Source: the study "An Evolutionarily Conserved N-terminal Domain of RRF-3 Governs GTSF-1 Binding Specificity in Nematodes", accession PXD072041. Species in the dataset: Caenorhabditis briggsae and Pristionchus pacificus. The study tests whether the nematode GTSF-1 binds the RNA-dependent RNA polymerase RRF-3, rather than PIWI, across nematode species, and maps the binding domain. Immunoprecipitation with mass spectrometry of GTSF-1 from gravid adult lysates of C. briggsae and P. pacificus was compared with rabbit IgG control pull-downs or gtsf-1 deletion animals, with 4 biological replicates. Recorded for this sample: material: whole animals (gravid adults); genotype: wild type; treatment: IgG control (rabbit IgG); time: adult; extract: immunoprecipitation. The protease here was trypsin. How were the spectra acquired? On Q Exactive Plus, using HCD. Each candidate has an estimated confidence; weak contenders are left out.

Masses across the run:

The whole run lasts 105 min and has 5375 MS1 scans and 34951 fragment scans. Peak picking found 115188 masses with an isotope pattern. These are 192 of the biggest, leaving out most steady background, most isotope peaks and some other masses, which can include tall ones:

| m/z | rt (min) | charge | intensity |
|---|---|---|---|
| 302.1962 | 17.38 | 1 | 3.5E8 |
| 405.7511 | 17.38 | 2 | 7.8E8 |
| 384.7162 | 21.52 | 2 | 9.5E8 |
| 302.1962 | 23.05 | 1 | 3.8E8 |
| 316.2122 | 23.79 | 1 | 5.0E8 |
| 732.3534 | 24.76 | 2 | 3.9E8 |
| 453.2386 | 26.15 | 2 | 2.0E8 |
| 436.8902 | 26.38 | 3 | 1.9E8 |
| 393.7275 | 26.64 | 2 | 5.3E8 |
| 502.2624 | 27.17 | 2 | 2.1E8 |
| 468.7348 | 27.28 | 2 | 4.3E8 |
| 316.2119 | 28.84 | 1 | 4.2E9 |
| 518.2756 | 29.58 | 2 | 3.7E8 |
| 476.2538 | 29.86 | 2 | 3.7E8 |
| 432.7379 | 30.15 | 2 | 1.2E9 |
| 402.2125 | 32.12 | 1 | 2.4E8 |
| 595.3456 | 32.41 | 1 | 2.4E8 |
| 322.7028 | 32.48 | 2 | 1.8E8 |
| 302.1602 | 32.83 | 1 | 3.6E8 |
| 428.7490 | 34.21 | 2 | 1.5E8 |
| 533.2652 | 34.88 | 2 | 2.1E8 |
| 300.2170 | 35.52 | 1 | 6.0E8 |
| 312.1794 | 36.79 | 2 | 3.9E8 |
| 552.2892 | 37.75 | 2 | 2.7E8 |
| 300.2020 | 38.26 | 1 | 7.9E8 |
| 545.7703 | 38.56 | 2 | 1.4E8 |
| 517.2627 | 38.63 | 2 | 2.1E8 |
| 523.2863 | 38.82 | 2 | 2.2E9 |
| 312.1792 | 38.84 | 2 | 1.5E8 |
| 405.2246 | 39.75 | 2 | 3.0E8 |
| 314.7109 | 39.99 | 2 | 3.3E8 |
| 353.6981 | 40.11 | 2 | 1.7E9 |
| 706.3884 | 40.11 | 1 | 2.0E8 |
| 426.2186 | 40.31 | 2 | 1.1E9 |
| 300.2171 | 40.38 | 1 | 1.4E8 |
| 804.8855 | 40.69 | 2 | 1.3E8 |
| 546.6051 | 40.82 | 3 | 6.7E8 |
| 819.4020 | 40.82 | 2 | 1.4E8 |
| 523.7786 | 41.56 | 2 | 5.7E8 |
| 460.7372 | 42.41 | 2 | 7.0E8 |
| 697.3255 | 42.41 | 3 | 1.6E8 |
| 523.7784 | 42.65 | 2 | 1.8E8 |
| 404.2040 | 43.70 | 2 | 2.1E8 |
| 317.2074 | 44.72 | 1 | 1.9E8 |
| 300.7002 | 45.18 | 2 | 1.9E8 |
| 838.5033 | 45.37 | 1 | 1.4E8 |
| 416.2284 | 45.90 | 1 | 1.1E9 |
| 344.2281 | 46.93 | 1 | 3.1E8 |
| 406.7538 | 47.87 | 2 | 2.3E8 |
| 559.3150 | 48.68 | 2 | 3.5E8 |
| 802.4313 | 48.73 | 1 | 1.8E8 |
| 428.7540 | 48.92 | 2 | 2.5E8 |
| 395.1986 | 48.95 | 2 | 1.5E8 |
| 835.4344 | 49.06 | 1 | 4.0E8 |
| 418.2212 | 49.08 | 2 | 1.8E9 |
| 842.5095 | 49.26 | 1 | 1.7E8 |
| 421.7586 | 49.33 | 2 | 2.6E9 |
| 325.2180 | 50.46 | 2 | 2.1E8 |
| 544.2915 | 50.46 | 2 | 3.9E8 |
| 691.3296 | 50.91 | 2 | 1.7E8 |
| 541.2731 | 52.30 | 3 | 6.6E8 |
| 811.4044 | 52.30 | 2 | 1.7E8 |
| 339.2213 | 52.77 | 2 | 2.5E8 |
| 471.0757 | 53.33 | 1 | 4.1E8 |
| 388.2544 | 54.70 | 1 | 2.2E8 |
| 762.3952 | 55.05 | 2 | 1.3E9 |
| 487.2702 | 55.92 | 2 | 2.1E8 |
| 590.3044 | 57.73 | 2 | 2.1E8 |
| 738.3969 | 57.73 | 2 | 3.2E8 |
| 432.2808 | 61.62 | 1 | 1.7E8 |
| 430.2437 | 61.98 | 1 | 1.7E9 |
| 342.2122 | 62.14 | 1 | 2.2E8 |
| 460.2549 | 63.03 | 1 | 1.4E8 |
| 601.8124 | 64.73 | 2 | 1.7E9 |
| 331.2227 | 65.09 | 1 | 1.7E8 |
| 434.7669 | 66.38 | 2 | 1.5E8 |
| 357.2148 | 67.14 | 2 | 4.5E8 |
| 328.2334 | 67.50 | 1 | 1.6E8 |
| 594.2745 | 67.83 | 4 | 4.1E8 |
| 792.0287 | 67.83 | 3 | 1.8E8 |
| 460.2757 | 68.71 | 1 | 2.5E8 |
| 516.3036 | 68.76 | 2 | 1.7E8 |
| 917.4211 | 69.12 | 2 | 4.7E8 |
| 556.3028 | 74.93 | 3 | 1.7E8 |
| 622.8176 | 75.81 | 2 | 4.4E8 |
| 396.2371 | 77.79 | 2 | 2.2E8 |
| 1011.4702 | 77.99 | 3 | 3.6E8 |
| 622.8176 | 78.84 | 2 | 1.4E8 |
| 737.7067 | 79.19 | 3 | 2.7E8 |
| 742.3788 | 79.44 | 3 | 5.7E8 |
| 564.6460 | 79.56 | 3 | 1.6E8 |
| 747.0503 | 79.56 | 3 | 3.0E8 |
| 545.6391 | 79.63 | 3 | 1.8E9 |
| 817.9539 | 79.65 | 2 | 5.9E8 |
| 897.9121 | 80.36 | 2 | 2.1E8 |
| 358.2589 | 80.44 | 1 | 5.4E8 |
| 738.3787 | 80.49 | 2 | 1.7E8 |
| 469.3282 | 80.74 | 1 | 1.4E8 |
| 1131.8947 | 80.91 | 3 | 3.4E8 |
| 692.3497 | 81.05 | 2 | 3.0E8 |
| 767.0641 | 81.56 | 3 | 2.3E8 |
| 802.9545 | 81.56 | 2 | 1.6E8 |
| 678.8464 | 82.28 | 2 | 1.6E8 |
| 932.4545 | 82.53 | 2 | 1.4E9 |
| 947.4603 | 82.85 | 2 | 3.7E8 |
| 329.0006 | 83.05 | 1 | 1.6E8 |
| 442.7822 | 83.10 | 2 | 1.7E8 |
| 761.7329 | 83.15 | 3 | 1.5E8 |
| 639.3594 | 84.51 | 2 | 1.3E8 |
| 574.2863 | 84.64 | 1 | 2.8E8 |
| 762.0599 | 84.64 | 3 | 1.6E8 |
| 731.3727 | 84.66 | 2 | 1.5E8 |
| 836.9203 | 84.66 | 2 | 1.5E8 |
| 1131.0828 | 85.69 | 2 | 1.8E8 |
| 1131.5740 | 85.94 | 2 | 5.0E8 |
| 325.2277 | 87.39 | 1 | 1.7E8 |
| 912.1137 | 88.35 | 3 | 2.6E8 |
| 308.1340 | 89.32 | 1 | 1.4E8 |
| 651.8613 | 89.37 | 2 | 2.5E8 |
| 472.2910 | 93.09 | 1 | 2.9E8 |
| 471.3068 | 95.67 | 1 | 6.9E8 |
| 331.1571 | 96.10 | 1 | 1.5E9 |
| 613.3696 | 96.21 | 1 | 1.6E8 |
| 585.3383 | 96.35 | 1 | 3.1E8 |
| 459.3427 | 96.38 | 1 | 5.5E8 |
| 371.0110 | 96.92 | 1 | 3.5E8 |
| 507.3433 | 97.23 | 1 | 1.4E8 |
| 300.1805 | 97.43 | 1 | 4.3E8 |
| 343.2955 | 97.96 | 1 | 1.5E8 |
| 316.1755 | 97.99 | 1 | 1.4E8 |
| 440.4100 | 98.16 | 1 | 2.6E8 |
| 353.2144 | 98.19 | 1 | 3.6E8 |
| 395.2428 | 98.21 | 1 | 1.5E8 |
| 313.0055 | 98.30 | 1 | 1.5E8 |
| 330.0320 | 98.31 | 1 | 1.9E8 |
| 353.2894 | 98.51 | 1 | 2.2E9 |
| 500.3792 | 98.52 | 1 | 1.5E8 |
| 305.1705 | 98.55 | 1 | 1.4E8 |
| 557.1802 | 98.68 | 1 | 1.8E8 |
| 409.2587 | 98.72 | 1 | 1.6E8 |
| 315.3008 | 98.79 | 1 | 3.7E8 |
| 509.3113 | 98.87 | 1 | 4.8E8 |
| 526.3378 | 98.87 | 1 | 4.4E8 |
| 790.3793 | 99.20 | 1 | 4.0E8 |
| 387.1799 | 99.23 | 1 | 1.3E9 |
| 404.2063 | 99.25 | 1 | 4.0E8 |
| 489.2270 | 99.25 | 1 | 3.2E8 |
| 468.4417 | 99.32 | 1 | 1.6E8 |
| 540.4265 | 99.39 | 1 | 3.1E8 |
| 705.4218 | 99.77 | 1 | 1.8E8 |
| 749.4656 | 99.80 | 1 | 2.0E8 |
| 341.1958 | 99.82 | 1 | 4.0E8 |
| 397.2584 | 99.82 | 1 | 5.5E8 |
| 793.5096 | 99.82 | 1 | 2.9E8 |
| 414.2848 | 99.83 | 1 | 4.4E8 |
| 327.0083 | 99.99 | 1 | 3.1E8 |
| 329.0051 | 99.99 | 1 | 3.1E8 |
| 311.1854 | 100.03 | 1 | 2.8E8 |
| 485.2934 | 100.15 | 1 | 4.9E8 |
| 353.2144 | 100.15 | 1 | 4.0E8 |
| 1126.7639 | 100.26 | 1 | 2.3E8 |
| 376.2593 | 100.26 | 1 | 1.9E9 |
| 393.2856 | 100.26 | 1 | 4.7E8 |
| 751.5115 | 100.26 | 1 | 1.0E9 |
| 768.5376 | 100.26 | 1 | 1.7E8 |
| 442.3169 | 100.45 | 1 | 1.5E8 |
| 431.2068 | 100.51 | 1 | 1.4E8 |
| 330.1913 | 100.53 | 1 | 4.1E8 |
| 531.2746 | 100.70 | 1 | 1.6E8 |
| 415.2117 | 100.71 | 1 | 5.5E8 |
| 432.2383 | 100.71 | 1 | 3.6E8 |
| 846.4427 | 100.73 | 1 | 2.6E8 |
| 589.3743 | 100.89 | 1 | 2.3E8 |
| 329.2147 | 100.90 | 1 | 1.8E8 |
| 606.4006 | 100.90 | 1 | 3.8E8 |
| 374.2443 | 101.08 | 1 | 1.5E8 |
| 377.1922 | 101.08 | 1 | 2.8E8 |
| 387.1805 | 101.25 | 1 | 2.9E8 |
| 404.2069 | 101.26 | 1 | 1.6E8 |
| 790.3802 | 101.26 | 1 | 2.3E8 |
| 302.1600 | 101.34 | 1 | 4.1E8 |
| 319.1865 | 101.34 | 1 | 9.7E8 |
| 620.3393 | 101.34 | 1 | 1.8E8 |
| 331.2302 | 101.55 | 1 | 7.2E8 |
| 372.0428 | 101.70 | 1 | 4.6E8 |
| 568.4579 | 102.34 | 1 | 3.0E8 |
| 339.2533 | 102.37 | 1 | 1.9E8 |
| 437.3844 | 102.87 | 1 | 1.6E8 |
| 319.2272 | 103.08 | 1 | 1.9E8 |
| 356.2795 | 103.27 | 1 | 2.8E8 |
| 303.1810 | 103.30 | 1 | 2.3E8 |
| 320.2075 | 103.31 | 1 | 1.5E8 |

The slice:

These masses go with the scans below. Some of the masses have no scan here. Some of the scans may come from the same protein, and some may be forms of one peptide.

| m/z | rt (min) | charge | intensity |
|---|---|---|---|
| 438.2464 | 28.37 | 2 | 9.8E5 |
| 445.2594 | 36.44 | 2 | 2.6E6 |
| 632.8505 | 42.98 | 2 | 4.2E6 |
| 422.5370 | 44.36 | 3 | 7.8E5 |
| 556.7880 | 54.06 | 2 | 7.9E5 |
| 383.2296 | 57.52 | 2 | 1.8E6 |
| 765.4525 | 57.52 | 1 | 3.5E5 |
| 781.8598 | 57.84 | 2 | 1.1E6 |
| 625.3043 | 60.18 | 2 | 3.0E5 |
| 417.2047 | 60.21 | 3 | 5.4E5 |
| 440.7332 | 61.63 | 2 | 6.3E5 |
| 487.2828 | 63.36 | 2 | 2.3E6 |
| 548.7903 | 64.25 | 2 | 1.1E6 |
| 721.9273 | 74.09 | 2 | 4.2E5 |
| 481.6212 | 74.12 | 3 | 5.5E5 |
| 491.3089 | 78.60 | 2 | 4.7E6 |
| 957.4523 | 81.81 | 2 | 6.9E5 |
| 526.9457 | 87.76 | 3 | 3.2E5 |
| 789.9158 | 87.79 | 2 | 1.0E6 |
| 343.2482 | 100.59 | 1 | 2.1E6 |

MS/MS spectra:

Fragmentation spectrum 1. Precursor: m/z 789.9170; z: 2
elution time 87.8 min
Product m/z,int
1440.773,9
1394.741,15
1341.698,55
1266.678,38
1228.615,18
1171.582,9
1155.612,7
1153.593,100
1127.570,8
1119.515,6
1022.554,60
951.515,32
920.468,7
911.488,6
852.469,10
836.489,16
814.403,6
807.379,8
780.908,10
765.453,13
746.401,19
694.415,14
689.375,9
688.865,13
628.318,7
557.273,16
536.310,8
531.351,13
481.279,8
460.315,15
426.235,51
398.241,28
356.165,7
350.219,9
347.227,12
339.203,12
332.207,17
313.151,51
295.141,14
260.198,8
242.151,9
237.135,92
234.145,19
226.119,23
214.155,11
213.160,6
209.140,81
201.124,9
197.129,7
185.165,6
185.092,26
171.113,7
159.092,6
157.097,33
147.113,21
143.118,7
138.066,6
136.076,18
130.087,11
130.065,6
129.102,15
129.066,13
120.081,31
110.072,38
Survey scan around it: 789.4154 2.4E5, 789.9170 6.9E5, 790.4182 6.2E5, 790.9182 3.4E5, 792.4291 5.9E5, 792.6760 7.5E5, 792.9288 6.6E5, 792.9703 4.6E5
Marked peaks:
mz,ion
129.102,y1-H2O
130.087,y1-NH3
136.076,imm Y
147.113,y1
157.097,a2
185.092,b2
201.124,internal-LS
214.155,internal-QI-CO
226.119,internal-PQ
234.145,y2
242.151,internal-QI
295.141,b3-H2O
313.151,b3
339.203,internal-PQI
347.227,y3
398.241,a4
426.235,b4
460.315,y4
531.351,y5
557.273,b5
628.318,b6
688.865,y13-H2O(2+)
694.415,y6
746.401,y14(2+)
765.453,y7
780.908,precursor-H2O(2+)
836.489,y8
951.515,y9
1022.554,y10
1119.515,b11
1153.593,y11
1266.678,y12
1394.741,y13
Putative IDs:
  SPQIMADAAYALLSK 99%
Protein: Delta(3,5)-Delta(2,4)-dienoyl-CoA isomerase, mitochondrial (WBGene00112157, A0A2A6B6E9, Pristionchus pacificus)

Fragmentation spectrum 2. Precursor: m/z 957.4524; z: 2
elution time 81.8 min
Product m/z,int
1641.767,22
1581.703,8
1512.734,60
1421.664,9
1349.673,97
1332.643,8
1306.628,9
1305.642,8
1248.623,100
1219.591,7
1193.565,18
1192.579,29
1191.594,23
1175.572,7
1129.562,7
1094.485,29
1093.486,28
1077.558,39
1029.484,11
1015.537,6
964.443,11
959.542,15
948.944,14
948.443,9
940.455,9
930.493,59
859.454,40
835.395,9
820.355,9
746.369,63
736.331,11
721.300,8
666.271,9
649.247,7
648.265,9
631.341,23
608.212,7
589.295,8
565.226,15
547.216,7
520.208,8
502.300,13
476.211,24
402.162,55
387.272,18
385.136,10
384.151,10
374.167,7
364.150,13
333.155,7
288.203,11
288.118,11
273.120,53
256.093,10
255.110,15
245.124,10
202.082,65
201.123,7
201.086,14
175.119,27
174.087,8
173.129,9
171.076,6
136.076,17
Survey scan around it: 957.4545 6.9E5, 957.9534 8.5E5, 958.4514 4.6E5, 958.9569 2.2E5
Marked peaks:
mz,ion
136.076,imm Y
174.087,a2
175.119,y1
201.086,internal-AE
202.082,b2
245.124,a3
255.110,b3-H2O
256.093,b3-NH3
273.120,b3
288.118,internal-SAE
288.203,y2
333.155,internal-NFA
364.150,internal-AEY
374.167,a4
384.151,b4-H2O
385.136,b4-NH3
387.272,y3
402.162,b4
502.300,y4
547.216,b5-H2O
565.226,b5
631.341,y5
648.265,b6-H2O
649.247,b6-NH3
666.271,b6
746.369,y6
859.454,y7
930.493,y8
948.443,precursor-H2O(2+)
948.944,precursor-NH3(2+)
1077.558,y9
1191.594,y10
1248.623,y11
1332.643,y12-NH3
1349.673,y12
1512.734,y13
1641.767,y14
Putative IDs:
  NSAEYTGNFAIDEDVLR 99%
Protein: Delta(3,5)-Delta(2,4)-dienoyl-CoA isomerase, mitochondrial (WBGene00112157, A0A2A6B6E9, Pristionchus pacificus)

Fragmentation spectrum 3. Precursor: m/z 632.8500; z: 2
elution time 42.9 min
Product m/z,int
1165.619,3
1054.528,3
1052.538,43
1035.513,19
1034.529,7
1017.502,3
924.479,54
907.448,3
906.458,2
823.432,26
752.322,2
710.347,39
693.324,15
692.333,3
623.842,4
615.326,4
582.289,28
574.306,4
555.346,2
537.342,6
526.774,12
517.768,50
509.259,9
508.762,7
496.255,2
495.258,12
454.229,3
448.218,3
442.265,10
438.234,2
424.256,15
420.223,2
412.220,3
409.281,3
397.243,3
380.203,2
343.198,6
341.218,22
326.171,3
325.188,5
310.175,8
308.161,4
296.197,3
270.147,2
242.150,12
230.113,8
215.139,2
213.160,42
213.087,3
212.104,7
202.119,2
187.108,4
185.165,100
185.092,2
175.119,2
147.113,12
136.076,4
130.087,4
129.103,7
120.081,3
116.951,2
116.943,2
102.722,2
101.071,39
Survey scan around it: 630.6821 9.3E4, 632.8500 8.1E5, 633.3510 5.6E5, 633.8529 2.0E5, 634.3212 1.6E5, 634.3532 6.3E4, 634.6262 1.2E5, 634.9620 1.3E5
Marked peaks:
mz,ion
101.071,imm Q
129.103,y1-H2O
130.087,y1-NH3
136.076,imm Y
147.113,y1
185.165,a2
202.119,internal-QT-CO
212.104,internal-QT-H2O
213.160,b2
215.139,internal-TI
230.113,internal-QT
242.150,internal-IQ
310.175,y2
325.188,internal-IQT-H2O
341.218,b3
343.198,internal-IQT
412.220,y7(2+)
420.223,y3-H2O
424.256,b4-H2O
438.234,y3
442.265,b4
454.229,y8-NH3(2+)
495.258,y4
517.768,y9-H2O(2+)
526.774,y9(2+)
537.342,b5-H2O
555.346,b5
574.306,y10-H2O(2+)
582.289,y5
623.842,precursor-H2O(2+)
692.333,y6-H2O
693.324,y6-NH3
710.347,y6
823.432,y7
907.448,y8-NH3
924.479,y8
1034.529,y9-H2O
1035.513,y9-NH3
1052.538,y9
1165.619,y10
Putative IDs:
  VIQTIQSGQYK 99%
Protein: Asg-2 (WBGene00108326, A0A454XMT6, Pristionchus pacificus)

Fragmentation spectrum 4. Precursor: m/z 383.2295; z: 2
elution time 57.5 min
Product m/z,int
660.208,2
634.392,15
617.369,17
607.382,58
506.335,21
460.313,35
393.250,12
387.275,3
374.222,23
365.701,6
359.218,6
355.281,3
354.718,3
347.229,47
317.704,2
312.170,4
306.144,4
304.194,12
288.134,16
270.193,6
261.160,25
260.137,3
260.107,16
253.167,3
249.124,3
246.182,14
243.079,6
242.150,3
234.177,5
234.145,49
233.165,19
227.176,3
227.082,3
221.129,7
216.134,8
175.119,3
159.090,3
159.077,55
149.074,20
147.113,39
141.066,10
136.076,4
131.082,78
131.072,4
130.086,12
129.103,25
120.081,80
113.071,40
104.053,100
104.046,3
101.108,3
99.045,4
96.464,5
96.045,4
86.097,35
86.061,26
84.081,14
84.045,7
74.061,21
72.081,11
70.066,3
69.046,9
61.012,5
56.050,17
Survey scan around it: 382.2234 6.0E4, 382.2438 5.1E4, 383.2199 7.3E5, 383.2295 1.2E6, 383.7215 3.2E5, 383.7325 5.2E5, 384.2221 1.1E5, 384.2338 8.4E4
Marked peaks:
mz,ion
74.061,imm T
84.081,imm K-NH3
86.097,imm L/I
101.108,imm K
120.081,imm F
129.103,y1-H2O
130.086,y1-NH3
131.082,a2
141.066,b2-H2O
147.113,y1
159.077,b2
216.134,y2-H2O
221.129,internal-TF-CO
227.176,internal-LL
233.165,internal-FL-CO
234.145,y2
249.124,internal-TF
261.160,internal-FL
288.134,b3-H2O
304.194,y5(2+)
306.144,b3
347.229,y3
354.718,y6(2+)
374.222,precursor-H2O(2+)
460.313,y4
607.382,y5
Putative IDs:
  GTFLLSK 95%
Protein: Delta(3,5)-Delta(2,4)-dienoyl-CoA isomerase, mitochondrial (WBGene00112157, A0A2A6B6E9, Pristionchus pacificus)

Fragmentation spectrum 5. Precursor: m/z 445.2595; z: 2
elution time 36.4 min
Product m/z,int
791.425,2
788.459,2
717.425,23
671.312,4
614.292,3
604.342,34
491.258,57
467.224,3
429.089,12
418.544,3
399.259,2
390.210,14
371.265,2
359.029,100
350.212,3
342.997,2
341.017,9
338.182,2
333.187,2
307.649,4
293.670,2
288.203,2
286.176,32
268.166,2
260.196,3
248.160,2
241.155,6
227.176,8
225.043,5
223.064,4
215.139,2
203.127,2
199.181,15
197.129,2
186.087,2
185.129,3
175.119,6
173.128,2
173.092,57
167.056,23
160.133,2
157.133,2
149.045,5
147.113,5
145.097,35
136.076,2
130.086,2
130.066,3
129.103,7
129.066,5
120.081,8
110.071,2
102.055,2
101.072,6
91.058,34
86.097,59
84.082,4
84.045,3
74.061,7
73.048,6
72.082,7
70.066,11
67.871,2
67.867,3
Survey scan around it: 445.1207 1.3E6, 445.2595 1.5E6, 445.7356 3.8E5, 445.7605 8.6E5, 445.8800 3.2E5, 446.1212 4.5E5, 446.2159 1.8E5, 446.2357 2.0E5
Marked peaks:
mz,ion
74.061,a1
86.097,imm L/I
101.072,internal-GA-CO
129.066,internal-GA
145.097,a2
157.133,internal-AL-CO
173.092,b2
175.119,y1
185.129,internal-AL
197.129,internal-IT-H2O
199.181,internal-LI-CO
215.139,internal-IT
227.176,internal-LI
268.166,b3-H2O
286.176,b3
293.670,y6-H2O(2+)
333.187,y3
350.212,y7-H2O(2+)
371.265,a4
390.210,y4
399.259,b4
491.258,y5
604.342,y6
717.425,y7
788.459,y8
Putative IDs:
  TALITGASR 99%
Protein: Delta(3,5)-Delta(2,4)-dienoyl-CoA isomerase, mitochondrial (WBGene00112157, A0A2A6B6E9, Pristionchus pacificus)

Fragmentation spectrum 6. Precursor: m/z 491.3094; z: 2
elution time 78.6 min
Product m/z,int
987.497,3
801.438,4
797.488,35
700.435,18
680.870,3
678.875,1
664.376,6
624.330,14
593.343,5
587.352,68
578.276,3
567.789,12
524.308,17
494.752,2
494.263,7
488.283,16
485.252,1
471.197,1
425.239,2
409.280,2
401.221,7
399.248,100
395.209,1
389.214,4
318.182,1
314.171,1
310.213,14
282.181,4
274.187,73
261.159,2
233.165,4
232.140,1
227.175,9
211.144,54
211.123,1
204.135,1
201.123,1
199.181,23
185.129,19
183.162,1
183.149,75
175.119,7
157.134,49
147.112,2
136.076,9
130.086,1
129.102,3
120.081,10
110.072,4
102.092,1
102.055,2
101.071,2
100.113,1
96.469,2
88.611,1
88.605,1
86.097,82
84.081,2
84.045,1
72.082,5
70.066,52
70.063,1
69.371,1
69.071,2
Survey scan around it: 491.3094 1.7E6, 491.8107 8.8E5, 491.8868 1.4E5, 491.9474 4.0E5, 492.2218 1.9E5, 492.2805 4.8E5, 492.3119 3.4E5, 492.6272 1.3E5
Marked peaks:
mz,ion
70.066,imm P
72.082,imm V
86.097,imm L/I
157.134,a2
175.119,y1
183.149,internal-LP-CO
185.129,b2
211.144,internal-LP
274.187,y2
282.181,b3
310.213,internal-PIV
314.171,internal-VVD
389.214,y3
399.248,y7(2+)
409.280,internal-PIVV
488.283,y4
524.308,internal-PIVVD
587.352,y5
700.435,y6
797.488,y7
Putative IDs:
  ALPIVVDVR 99%
Protein: Delta(3,5)-Delta(2,4)-dienoyl-CoA isomerase, mitochondrial (WBGene00112157, A0A2A6B6E9, Pristionchus pacificus)

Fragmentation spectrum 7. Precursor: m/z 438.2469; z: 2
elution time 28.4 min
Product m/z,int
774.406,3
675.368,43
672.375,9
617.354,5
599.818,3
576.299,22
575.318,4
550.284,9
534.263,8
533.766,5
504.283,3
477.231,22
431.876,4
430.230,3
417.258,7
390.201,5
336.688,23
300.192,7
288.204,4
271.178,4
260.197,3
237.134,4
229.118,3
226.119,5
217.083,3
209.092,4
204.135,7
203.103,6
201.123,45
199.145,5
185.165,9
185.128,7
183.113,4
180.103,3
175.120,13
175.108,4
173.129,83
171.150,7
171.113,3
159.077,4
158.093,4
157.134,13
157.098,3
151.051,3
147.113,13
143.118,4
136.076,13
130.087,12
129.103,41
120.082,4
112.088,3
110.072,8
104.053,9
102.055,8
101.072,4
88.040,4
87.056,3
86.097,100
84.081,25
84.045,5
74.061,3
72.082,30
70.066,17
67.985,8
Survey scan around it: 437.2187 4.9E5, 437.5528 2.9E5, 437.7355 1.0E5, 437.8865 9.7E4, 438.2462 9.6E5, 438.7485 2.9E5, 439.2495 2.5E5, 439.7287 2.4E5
Marked peaks:
mz,ion
72.082,imm V
84.045,imm E-H2O
84.081,imm K-NH3
86.097,imm L/I
102.055,imm E
129.103,y1-H2O
130.087,y1-NH3
147.113,y1
171.150,internal-VV-CO
173.129,a2
183.113,b2-H2O
199.145,internal-VV
201.123,b2
204.135,y2
300.192,b3
390.201,y4
477.231,y5
576.299,y6
675.368,y7
Putative IDs:
  SIVVSGEGK 99%
Protein: Delta(3,5)-Delta(2,4)-dienoyl-CoA isomerase, mitochondrial (WBGene00112157, A0A2A6B6E9, Pristionchus pacificus)

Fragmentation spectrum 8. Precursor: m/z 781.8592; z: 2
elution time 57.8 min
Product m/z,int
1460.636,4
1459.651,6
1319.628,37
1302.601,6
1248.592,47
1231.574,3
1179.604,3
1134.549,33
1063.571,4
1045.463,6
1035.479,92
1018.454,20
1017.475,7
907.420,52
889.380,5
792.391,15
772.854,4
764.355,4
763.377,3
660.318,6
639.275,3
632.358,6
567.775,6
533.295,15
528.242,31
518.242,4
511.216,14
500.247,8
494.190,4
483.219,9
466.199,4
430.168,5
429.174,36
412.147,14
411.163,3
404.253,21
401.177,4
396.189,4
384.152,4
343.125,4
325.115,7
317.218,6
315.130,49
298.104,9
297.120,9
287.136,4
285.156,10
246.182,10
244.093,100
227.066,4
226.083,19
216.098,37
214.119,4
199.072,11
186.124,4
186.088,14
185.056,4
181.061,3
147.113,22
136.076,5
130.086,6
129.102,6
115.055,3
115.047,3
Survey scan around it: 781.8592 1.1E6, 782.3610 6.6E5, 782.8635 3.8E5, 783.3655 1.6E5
Marked peaks:
mz,ion
129.102,y1-H2O
130.086,y1-NH3
147.113,y1
186.088,internal-AN
186.124,internal-NV-CO
214.119,internal-NV
216.098,a2
226.083,b2-H2O
227.066,b2-NH3
244.093,b2
246.182,y2
285.156,internal-ANV
287.136,a3
297.120,b3-H2O
298.104,b3-NH3
315.130,b3
317.218,y3
401.177,a4
404.253,y4
411.163,b4-H2O
412.147,b4-NH3
429.174,b4
500.247,a5
511.216,b5-NH3
518.242,y9(2+)
528.242,b5
533.295,y5
567.775,y10(2+)
632.358,y6
639.275,b6-NH3
660.318,y12(2+)
772.854,precursor-H2O(2+)
792.391,y7
907.420,y8
1017.475,y9-H2O
1018.454,y9-NH3
1035.479,y9
1134.549,y10
1231.574,y11-NH3
1248.592,y11
1302.601,y12-NH3
1319.628,y12
Putative IDs:
  NEANVQDC(cam)VESAVK 99%
Protein: Delta(3,5)-Delta(2,4)-dienoyl-CoA isomerase, mitochondrial (WBGene00112157, A0A2A6B6E9, Pristionchus pacificus)

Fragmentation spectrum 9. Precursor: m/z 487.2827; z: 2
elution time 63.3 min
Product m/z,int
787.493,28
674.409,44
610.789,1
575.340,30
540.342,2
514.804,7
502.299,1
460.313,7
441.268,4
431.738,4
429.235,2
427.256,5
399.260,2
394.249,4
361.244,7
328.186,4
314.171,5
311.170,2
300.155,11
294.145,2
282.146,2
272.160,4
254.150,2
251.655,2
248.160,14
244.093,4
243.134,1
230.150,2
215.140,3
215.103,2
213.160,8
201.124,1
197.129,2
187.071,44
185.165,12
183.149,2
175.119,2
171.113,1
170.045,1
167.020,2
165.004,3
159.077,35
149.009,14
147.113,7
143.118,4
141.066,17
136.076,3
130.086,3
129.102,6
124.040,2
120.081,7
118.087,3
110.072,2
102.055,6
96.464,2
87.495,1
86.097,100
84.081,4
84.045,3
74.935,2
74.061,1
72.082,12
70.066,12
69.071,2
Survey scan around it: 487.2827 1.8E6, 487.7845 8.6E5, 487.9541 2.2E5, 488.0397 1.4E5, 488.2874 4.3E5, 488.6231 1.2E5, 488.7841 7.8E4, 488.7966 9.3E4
Marked peaks:
mz,ion
72.082,imm V
74.061,imm T
84.045,imm E-H2O
84.081,imm K-NH3
86.097,imm L/I
102.055,imm E
129.102,y1-H2O
130.086,y1-NH3
147.113,y1
159.077,a2
185.165,internal-IV-CO
187.071,b2
197.129,internal-IT-H2O
213.160,internal-IV
215.103,internal-VD
215.140,internal-IT
230.150,y2-H2O
243.134,internal-EI
248.160,y2
272.160,a3
282.146,b3-H2O
300.155,b3
314.171,internal-VDV
328.186,internal-IVD
361.244,y3
394.249,y7(2+)
427.256,internal-IVDV
429.235,internal-DVIT
460.313,y4
575.340,y5
674.409,y6
787.493,y7
Putative IDs:
  GEIVDVITK 99%
Protein: Delta(3,5)-Delta(2,4)-dienoyl-CoA isomerase, mitochondrial (WBGene00112157, A0A2A6B6E9, Pristionchus pacificus)

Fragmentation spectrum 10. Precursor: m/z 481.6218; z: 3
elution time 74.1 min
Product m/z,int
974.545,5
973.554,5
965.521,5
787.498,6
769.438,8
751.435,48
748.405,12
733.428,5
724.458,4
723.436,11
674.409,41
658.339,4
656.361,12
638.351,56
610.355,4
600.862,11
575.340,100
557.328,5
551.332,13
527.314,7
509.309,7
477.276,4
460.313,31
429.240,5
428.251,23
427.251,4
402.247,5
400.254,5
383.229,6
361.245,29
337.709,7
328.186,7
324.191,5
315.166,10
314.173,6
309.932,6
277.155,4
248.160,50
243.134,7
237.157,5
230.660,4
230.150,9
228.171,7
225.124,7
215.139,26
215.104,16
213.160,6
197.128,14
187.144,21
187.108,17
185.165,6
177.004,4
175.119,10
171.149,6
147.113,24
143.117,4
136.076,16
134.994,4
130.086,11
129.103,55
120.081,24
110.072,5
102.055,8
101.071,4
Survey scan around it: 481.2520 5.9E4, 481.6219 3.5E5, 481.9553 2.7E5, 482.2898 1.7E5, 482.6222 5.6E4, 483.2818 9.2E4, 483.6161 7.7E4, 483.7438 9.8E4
Compared with scan 9, the neutral mass is about 469.29 Da heavier. The peaks in common include scan 9's y1, y2, y3, y4, y5, y6 and y7. Shifted by that mass: that scan's b2 to 656.361 (b6 here), b3 to 769.438 (b7 here).
Marked peaks:
mz,ion
102.055,a1
129.103,y1-H2O
130.086,y1-NH3
147.113,y1
185.165,internal-LV-CO
187.108,internal-VD-CO
213.160,internal-LV
215.104,internal-VD
215.139,a2
225.124,b2-H2O
228.171,internal-VK
230.150,y2-H2O
230.660,y4(2+)
243.134,b2
248.160,y2
314.173,internal-VDV
315.166,internal-KGE
324.191,b3-H2O
328.186,internal-IVD
337.709,y6(2+)
361.245,y3
428.251,internal-KGEI
460.313,y4
509.309,b5-H2O
527.314,b5
551.332,y10(2+)
557.328,y5-H2O
575.340,y5
600.862,y11(2+)
638.351,b6-H2O
656.361,b6
674.409,y6
751.435,b7-H2O
769.438,b7
787.498,y7
965.521,b9-H2O
973.554,y9
Putative IDs:
  ELVKGEIVDVITK 99%
Protein: Delta(3,5)-Delta(2,4)-dienoyl-CoA isomerase, mitochondrial (WBGene00112157, A0A2A6B6E9, Pristionchus pacificus)

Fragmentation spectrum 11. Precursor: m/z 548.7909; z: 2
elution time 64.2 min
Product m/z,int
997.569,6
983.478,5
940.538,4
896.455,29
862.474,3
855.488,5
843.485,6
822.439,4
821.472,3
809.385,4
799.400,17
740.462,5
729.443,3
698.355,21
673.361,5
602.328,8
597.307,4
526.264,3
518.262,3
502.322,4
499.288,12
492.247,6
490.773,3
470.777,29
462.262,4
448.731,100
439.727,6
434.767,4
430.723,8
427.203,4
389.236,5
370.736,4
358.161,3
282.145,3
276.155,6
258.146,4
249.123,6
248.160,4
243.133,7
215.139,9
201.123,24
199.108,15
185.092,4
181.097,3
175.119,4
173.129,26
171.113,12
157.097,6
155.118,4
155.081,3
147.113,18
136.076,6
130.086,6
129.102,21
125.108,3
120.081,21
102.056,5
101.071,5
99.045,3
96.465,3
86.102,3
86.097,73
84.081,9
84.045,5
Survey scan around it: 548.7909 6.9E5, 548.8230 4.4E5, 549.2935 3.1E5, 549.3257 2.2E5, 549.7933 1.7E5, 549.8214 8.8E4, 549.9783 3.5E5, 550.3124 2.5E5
Marked peaks:
mz,ion
84.081,imm K-NH3
86.097,imm L/I
120.081,imm F
129.102,y1-H2O
130.086,y1-NH3
147.113,y1
157.097,internal-SP-CO
171.113,internal-PT-CO
173.129,a2
181.097,internal-PT-H2O
185.092,internal-SP
199.108,internal-PT
201.123,b2
248.160,y2
439.727,y8-H2O(2+)
448.731,y8(2+)
492.247,y9(2+)
518.262,internal-PTTAF
526.264,y4
597.307,y5
698.355,y6
799.400,y7
896.455,y8
983.478,y9
Putative IDs:
  LSPTTAFMTK 99%
Protein: Delta(3,5)-Delta(2,4)-dienoyl-CoA isomerase, mitochondrial (WBGene00112157, A0A2A6B6E9, Pristionchus pacificus)

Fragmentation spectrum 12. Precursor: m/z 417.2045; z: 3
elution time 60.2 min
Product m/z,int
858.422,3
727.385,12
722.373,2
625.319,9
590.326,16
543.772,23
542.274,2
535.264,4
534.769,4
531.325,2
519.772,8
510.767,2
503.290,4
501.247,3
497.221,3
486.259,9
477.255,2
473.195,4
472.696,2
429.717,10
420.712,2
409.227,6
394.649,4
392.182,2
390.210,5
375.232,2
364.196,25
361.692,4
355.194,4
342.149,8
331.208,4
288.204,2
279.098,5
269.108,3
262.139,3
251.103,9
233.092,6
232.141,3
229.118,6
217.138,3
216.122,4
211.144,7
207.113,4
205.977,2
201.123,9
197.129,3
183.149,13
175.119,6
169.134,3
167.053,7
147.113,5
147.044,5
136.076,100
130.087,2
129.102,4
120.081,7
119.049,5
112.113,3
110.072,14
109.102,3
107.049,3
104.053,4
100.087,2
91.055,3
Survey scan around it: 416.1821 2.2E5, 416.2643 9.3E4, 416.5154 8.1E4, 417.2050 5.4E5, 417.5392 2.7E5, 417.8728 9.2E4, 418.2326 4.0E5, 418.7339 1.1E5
Marked peaks:
mz,ion
104.053,imm M
110.072,imm H
136.076,imm Y
175.119,y1
201.123,internal-SI
229.118,internal-DL
251.103,a2
269.108,internal-MH
279.098,b2
355.194,y6-H2O(2+)
364.196,y6(2+)
390.210,y3
392.182,b3
420.712,y7-H2O(2+)
429.717,y7(2+)
477.255,y8-H2O(2+)
486.259,y8(2+)
497.221,internal-DLMH
503.290,y4
534.769,y9-H2O(2+)
535.264,y9-NH3(2+)
543.772,y9(2+)
590.326,y5
727.385,y6
858.422,y7
Putative IDs:
  YDLMHSINTR 99%
Protein: Delta(3,5)-Delta(2,4)-dienoyl-CoA isomerase, mitochondrial (WBGene00112157, A0A2A6B6E9, Pristionchus pacificus)

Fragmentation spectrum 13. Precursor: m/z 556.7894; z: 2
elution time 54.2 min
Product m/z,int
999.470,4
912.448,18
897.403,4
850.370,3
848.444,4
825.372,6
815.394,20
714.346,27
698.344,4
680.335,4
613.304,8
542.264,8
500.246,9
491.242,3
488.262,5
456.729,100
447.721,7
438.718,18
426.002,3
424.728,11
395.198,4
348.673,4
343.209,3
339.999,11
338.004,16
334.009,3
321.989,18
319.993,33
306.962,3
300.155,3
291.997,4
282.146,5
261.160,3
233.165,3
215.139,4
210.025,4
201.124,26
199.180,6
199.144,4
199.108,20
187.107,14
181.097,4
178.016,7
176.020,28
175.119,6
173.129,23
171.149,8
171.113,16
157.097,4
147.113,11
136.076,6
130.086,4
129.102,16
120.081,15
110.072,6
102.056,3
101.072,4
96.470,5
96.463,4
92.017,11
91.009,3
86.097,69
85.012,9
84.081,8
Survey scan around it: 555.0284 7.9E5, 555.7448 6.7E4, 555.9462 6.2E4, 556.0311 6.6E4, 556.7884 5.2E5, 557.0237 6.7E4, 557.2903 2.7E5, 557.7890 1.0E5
Relative to scan 11, the neutral mass is about 16.00 Da heavier. The peaks in common include that scan's b2 and y1. Shifted by that mass: scan 11's y4 to 542.264, y5 to 613.304, y6 to 714.346, y7 to 815.394, y8 to 912.448.
Marked peaks:
mz,ion
84.081,imm K-NH3
86.097,imm L/I
120.081,imm F
129.102,y1-H2O
130.086,y1-NH3
147.113,y1
171.113,internal-PT-CO
173.129,a2
181.097,internal-PT-H2O
199.108,internal-PT
201.124,b2
282.146,internal-PTT-H2O
300.155,internal-PTT
348.673,y6-H2O(2+)
395.198,y3
424.728,y8-CH4SO(2+)
447.721,y8-H2O(2+)
456.729,y8(2+)
491.242,y9-H2O(2+)
500.246,y9(2+)
542.264,y4
613.304,y5
714.346,y6
815.394,y7
912.448,y8
999.470,y9
Putative IDs:
  LSPTTAFM(ox)TK 99%
Protein: Delta(3,5)-Delta(2,4)-dienoyl-CoA isomerase, mitochondrial (WBGene00112157, A0A2A6B6E9, Pristionchus pacificus)

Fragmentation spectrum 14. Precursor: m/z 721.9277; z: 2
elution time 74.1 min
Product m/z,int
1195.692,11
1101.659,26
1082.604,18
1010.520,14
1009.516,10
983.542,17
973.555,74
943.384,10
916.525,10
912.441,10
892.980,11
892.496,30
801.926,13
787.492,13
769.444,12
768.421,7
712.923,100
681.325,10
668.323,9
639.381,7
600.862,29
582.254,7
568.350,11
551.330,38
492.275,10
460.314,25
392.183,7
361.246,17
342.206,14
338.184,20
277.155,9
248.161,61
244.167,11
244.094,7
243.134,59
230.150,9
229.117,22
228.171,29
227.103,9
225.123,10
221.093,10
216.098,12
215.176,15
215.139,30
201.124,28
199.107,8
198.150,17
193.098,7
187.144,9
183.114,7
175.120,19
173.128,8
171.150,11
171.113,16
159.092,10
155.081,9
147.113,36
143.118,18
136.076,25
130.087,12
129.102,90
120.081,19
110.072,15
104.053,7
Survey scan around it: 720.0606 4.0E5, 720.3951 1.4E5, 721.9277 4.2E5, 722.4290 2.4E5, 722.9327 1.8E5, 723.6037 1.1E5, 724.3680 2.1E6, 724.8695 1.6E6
Same neutral mass as scan 10, at another charge and at about the same time. Shared peaks include that scan's y1, y2, y3, y4, y7, y9, y10(2+) and y11(2+).
Marked peaks:
mz,ion
129.102,y1-H2O
130.087,y1-NH3
147.113,y1
215.139,a2
225.123,b2-H2O
228.171,internal-VK
230.150,y2-H2O
243.134,b2
248.161,y2
342.206,b3
361.246,y3
460.314,y4
492.275,b9(2+)
551.330,y10(2+)
600.862,y11(2+)
712.923,precursor-H2O(2+)
769.444,b7
787.492,y7
916.525,y8
973.555,y9
983.542,b9
1082.604,b10
1101.659,y10
1195.692,b11
Putative IDs:
  ELVKGEIVDVITK 99%
Protein: Delta(3,5)-Delta(2,4)-dienoyl-CoA isomerase, mitochondrial (WBGene00112157, A0A2A6B6E9, Pristionchus pacificus)

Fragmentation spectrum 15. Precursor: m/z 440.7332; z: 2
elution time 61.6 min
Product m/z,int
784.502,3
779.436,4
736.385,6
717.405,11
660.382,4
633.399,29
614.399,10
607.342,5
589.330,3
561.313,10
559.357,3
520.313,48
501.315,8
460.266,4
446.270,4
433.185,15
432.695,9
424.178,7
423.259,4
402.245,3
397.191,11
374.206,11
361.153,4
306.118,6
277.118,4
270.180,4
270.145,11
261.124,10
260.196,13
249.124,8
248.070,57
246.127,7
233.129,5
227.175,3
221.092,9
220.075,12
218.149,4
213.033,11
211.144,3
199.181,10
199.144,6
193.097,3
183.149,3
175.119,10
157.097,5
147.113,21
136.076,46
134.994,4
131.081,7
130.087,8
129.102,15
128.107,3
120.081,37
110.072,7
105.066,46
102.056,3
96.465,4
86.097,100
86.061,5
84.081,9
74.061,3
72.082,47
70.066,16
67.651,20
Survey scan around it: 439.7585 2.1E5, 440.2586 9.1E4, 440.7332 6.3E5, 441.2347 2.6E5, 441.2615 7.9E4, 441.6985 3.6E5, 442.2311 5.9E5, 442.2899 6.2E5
Marked peaks:
mz,ion
70.066,imm P
84.081,imm K-NH3
86.097,imm L/I
129.102,y1-H2O
130.087,y1-NH3
136.076,imm Y
147.113,y1
183.149,internal-IP-CO
211.144,internal-IP
220.075,a2
233.129,internal-PY-CO
248.070,b2
260.196,y2
261.124,internal-PY
361.153,b3
374.206,internal-IPY
423.259,y3
520.313,y4
633.399,y5
Putative IDs:
  SC(cam)IPYLK 99%
Protein: Delta(3,5)-Delta(2,4)-dienoyl-CoA isomerase, mitochondrial (WBGene00112157, A0A2A6B6E9, Pristionchus pacificus)

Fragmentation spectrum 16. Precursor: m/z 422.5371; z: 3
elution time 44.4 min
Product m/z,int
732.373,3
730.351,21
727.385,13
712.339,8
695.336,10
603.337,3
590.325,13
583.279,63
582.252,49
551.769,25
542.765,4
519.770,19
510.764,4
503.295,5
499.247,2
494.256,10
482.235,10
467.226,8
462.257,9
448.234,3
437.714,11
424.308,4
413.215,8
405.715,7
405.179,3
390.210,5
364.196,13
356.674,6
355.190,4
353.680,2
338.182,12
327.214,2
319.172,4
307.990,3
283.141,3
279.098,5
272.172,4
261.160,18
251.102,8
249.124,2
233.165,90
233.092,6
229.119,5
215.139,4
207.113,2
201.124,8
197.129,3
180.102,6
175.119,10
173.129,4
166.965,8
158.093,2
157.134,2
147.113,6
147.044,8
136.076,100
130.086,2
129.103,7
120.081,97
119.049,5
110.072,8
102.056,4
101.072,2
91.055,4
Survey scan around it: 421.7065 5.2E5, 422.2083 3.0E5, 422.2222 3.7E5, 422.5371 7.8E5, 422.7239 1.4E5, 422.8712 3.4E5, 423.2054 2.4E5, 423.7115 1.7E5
Compared with scan 12, this peptide measures about 16.00 Da heavier. Shared peaks include scan 12's b2, y1, y3, y4, y5, y6 and y6(2+). Moved by the same mass, divided by the ion's charge: scan 12's y7(2+) to 437.714, y8(2+) to 494.256, y9(2+) to 551.769.
Marked peaks:
mz,ion
110.072,imm H
136.076,imm Y
158.093,y1-NH3
175.119,y1
251.102,a2
279.098,b2
338.182,internal-HSI
355.190,y6-H2O(2+)
364.196,y6(2+)
390.210,y3
405.715,y7-CH4SO(2+)
437.714,y7(2+)
462.257,y8-CH4SO(2+)
494.256,y8(2+)
503.295,y4
519.770,y9-CH4SO(2+)
542.765,y9-H2O(2+)
551.769,y9(2+)
590.325,y5
727.385,y6
Putative IDs:
  YDLM(ox)HSINTR 99%
Protein: Delta(3,5)-Delta(2,4)-dienoyl-CoA isomerase, mitochondrial (WBGene00112157, A0A2A6B6E9, Pristionchus pacificus)

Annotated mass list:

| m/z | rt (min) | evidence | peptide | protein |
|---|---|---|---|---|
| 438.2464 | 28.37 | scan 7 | SIVVSGEGK | Delta(3,5)-Delta(2,4)-dienoyl-CoA isomerase, mitochondrial (A0A2A6B6E9) |
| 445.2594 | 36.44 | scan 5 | TALITGASR | Delta(3,5)-Delta(2,4)-dienoyl-CoA isomerase, mitochondrial (A0A2A6B6E9) |
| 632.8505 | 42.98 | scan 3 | VIQTIQSGQYK | Asg-2 (A0A454XMT6) |
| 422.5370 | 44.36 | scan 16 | YDLM(ox)HSINTR | Delta(3,5)-Delta(2,4)-dienoyl-CoA isomerase, mitochondrial (A0A2A6B6E9) |
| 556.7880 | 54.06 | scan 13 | LSPTTAFM(ox)TK | Delta(3,5)-Delta(2,4)-dienoyl-CoA isomerase, mitochondrial (A0A2A6B6E9) |
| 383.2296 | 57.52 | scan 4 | GTFLLSK | Delta(3,5)-Delta(2,4)-dienoyl-CoA isomerase, mitochondrial (A0A2A6B6E9) |
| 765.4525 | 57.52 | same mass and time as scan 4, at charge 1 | GTFLLSK | Delta(3,5)-Delta(2,4)-dienoyl-CoA isomerase, mitochondrial (A0A2A6B6E9) |
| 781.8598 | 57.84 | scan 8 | NEANVQDC(cam)VESAVK | Delta(3,5)-Delta(2,4)-dienoyl-CoA isomerase, mitochondrial (A0A2A6B6E9) |
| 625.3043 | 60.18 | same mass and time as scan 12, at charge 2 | YDLMHSINTR | Delta(3,5)-Delta(2,4)-dienoyl-CoA isomerase, mitochondrial (A0A2A6B6E9) |
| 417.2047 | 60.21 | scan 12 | YDLMHSINTR | Delta(3,5)-Delta(2,4)-dienoyl-CoA isomerase, mitochondrial (A0A2A6B6E9) |
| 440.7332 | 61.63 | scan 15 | SC(cam)IPYLK | Delta(3,5)-Delta(2,4)-dienoyl-CoA isomerase, mitochondrial (A0A2A6B6E9) |
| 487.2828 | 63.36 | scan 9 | GEIVDVITK | Delta(3,5)-Delta(2,4)-dienoyl-CoA isomerase, mitochondrial (A0A2A6B6E9) |
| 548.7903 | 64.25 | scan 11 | LSPTTAFMTK | Delta(3,5)-Delta(2,4)-dienoyl-CoA isomerase, mitochondrial (A0A2A6B6E9) |
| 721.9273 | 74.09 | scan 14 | ELVKGEIVDVITK | Delta(3,5)-Delta(2,4)-dienoyl-CoA isomerase, mitochondrial (A0A2A6B6E9) |
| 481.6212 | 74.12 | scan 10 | ELVKGEIVDVITK | Delta(3,5)-Delta(2,4)-dienoyl-CoA isomerase, mitochondrial (A0A2A6B6E9) |
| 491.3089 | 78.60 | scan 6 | ALPIVVDVR | Delta(3,5)-Delta(2,4)-dienoyl-CoA isomerase, mitochondrial (A0A2A6B6E9) |
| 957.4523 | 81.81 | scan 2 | NSAEYTGNFAIDEDVLR | Delta(3,5)-Delta(2,4)-dienoyl-CoA isomerase, mitochondrial (A0A2A6B6E9) |
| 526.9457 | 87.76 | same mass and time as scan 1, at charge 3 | SPQIMADAAYALLSK | Delta(3,5)-Delta(2,4)-dienoyl-CoA isomerase, mitochondrial (A0A2A6B6E9) |
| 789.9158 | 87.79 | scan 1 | SPQIMADAAYALLSK | Delta(3,5)-Delta(2,4)-dienoyl-CoA isomerase, mitochondrial (A0A2A6B6E9) |
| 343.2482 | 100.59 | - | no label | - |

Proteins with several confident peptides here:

- Scans 1, 2, 4, 5, 6, 7, 8, 9, 10, 11, 12, 13, 14, 15 and 16: 12 peptides of Delta(3,5)-Delta(2,4)-dienoyl-CoA isomerase, mitochondrial (WBGene00112157, A0A2A6B6E9, Pristionchus pacificus). These scans cover residues 69-77, 420-429, 602-610, 658-680, 718-731, 811-842, 891-903 and 972-981 of its 1004 residues.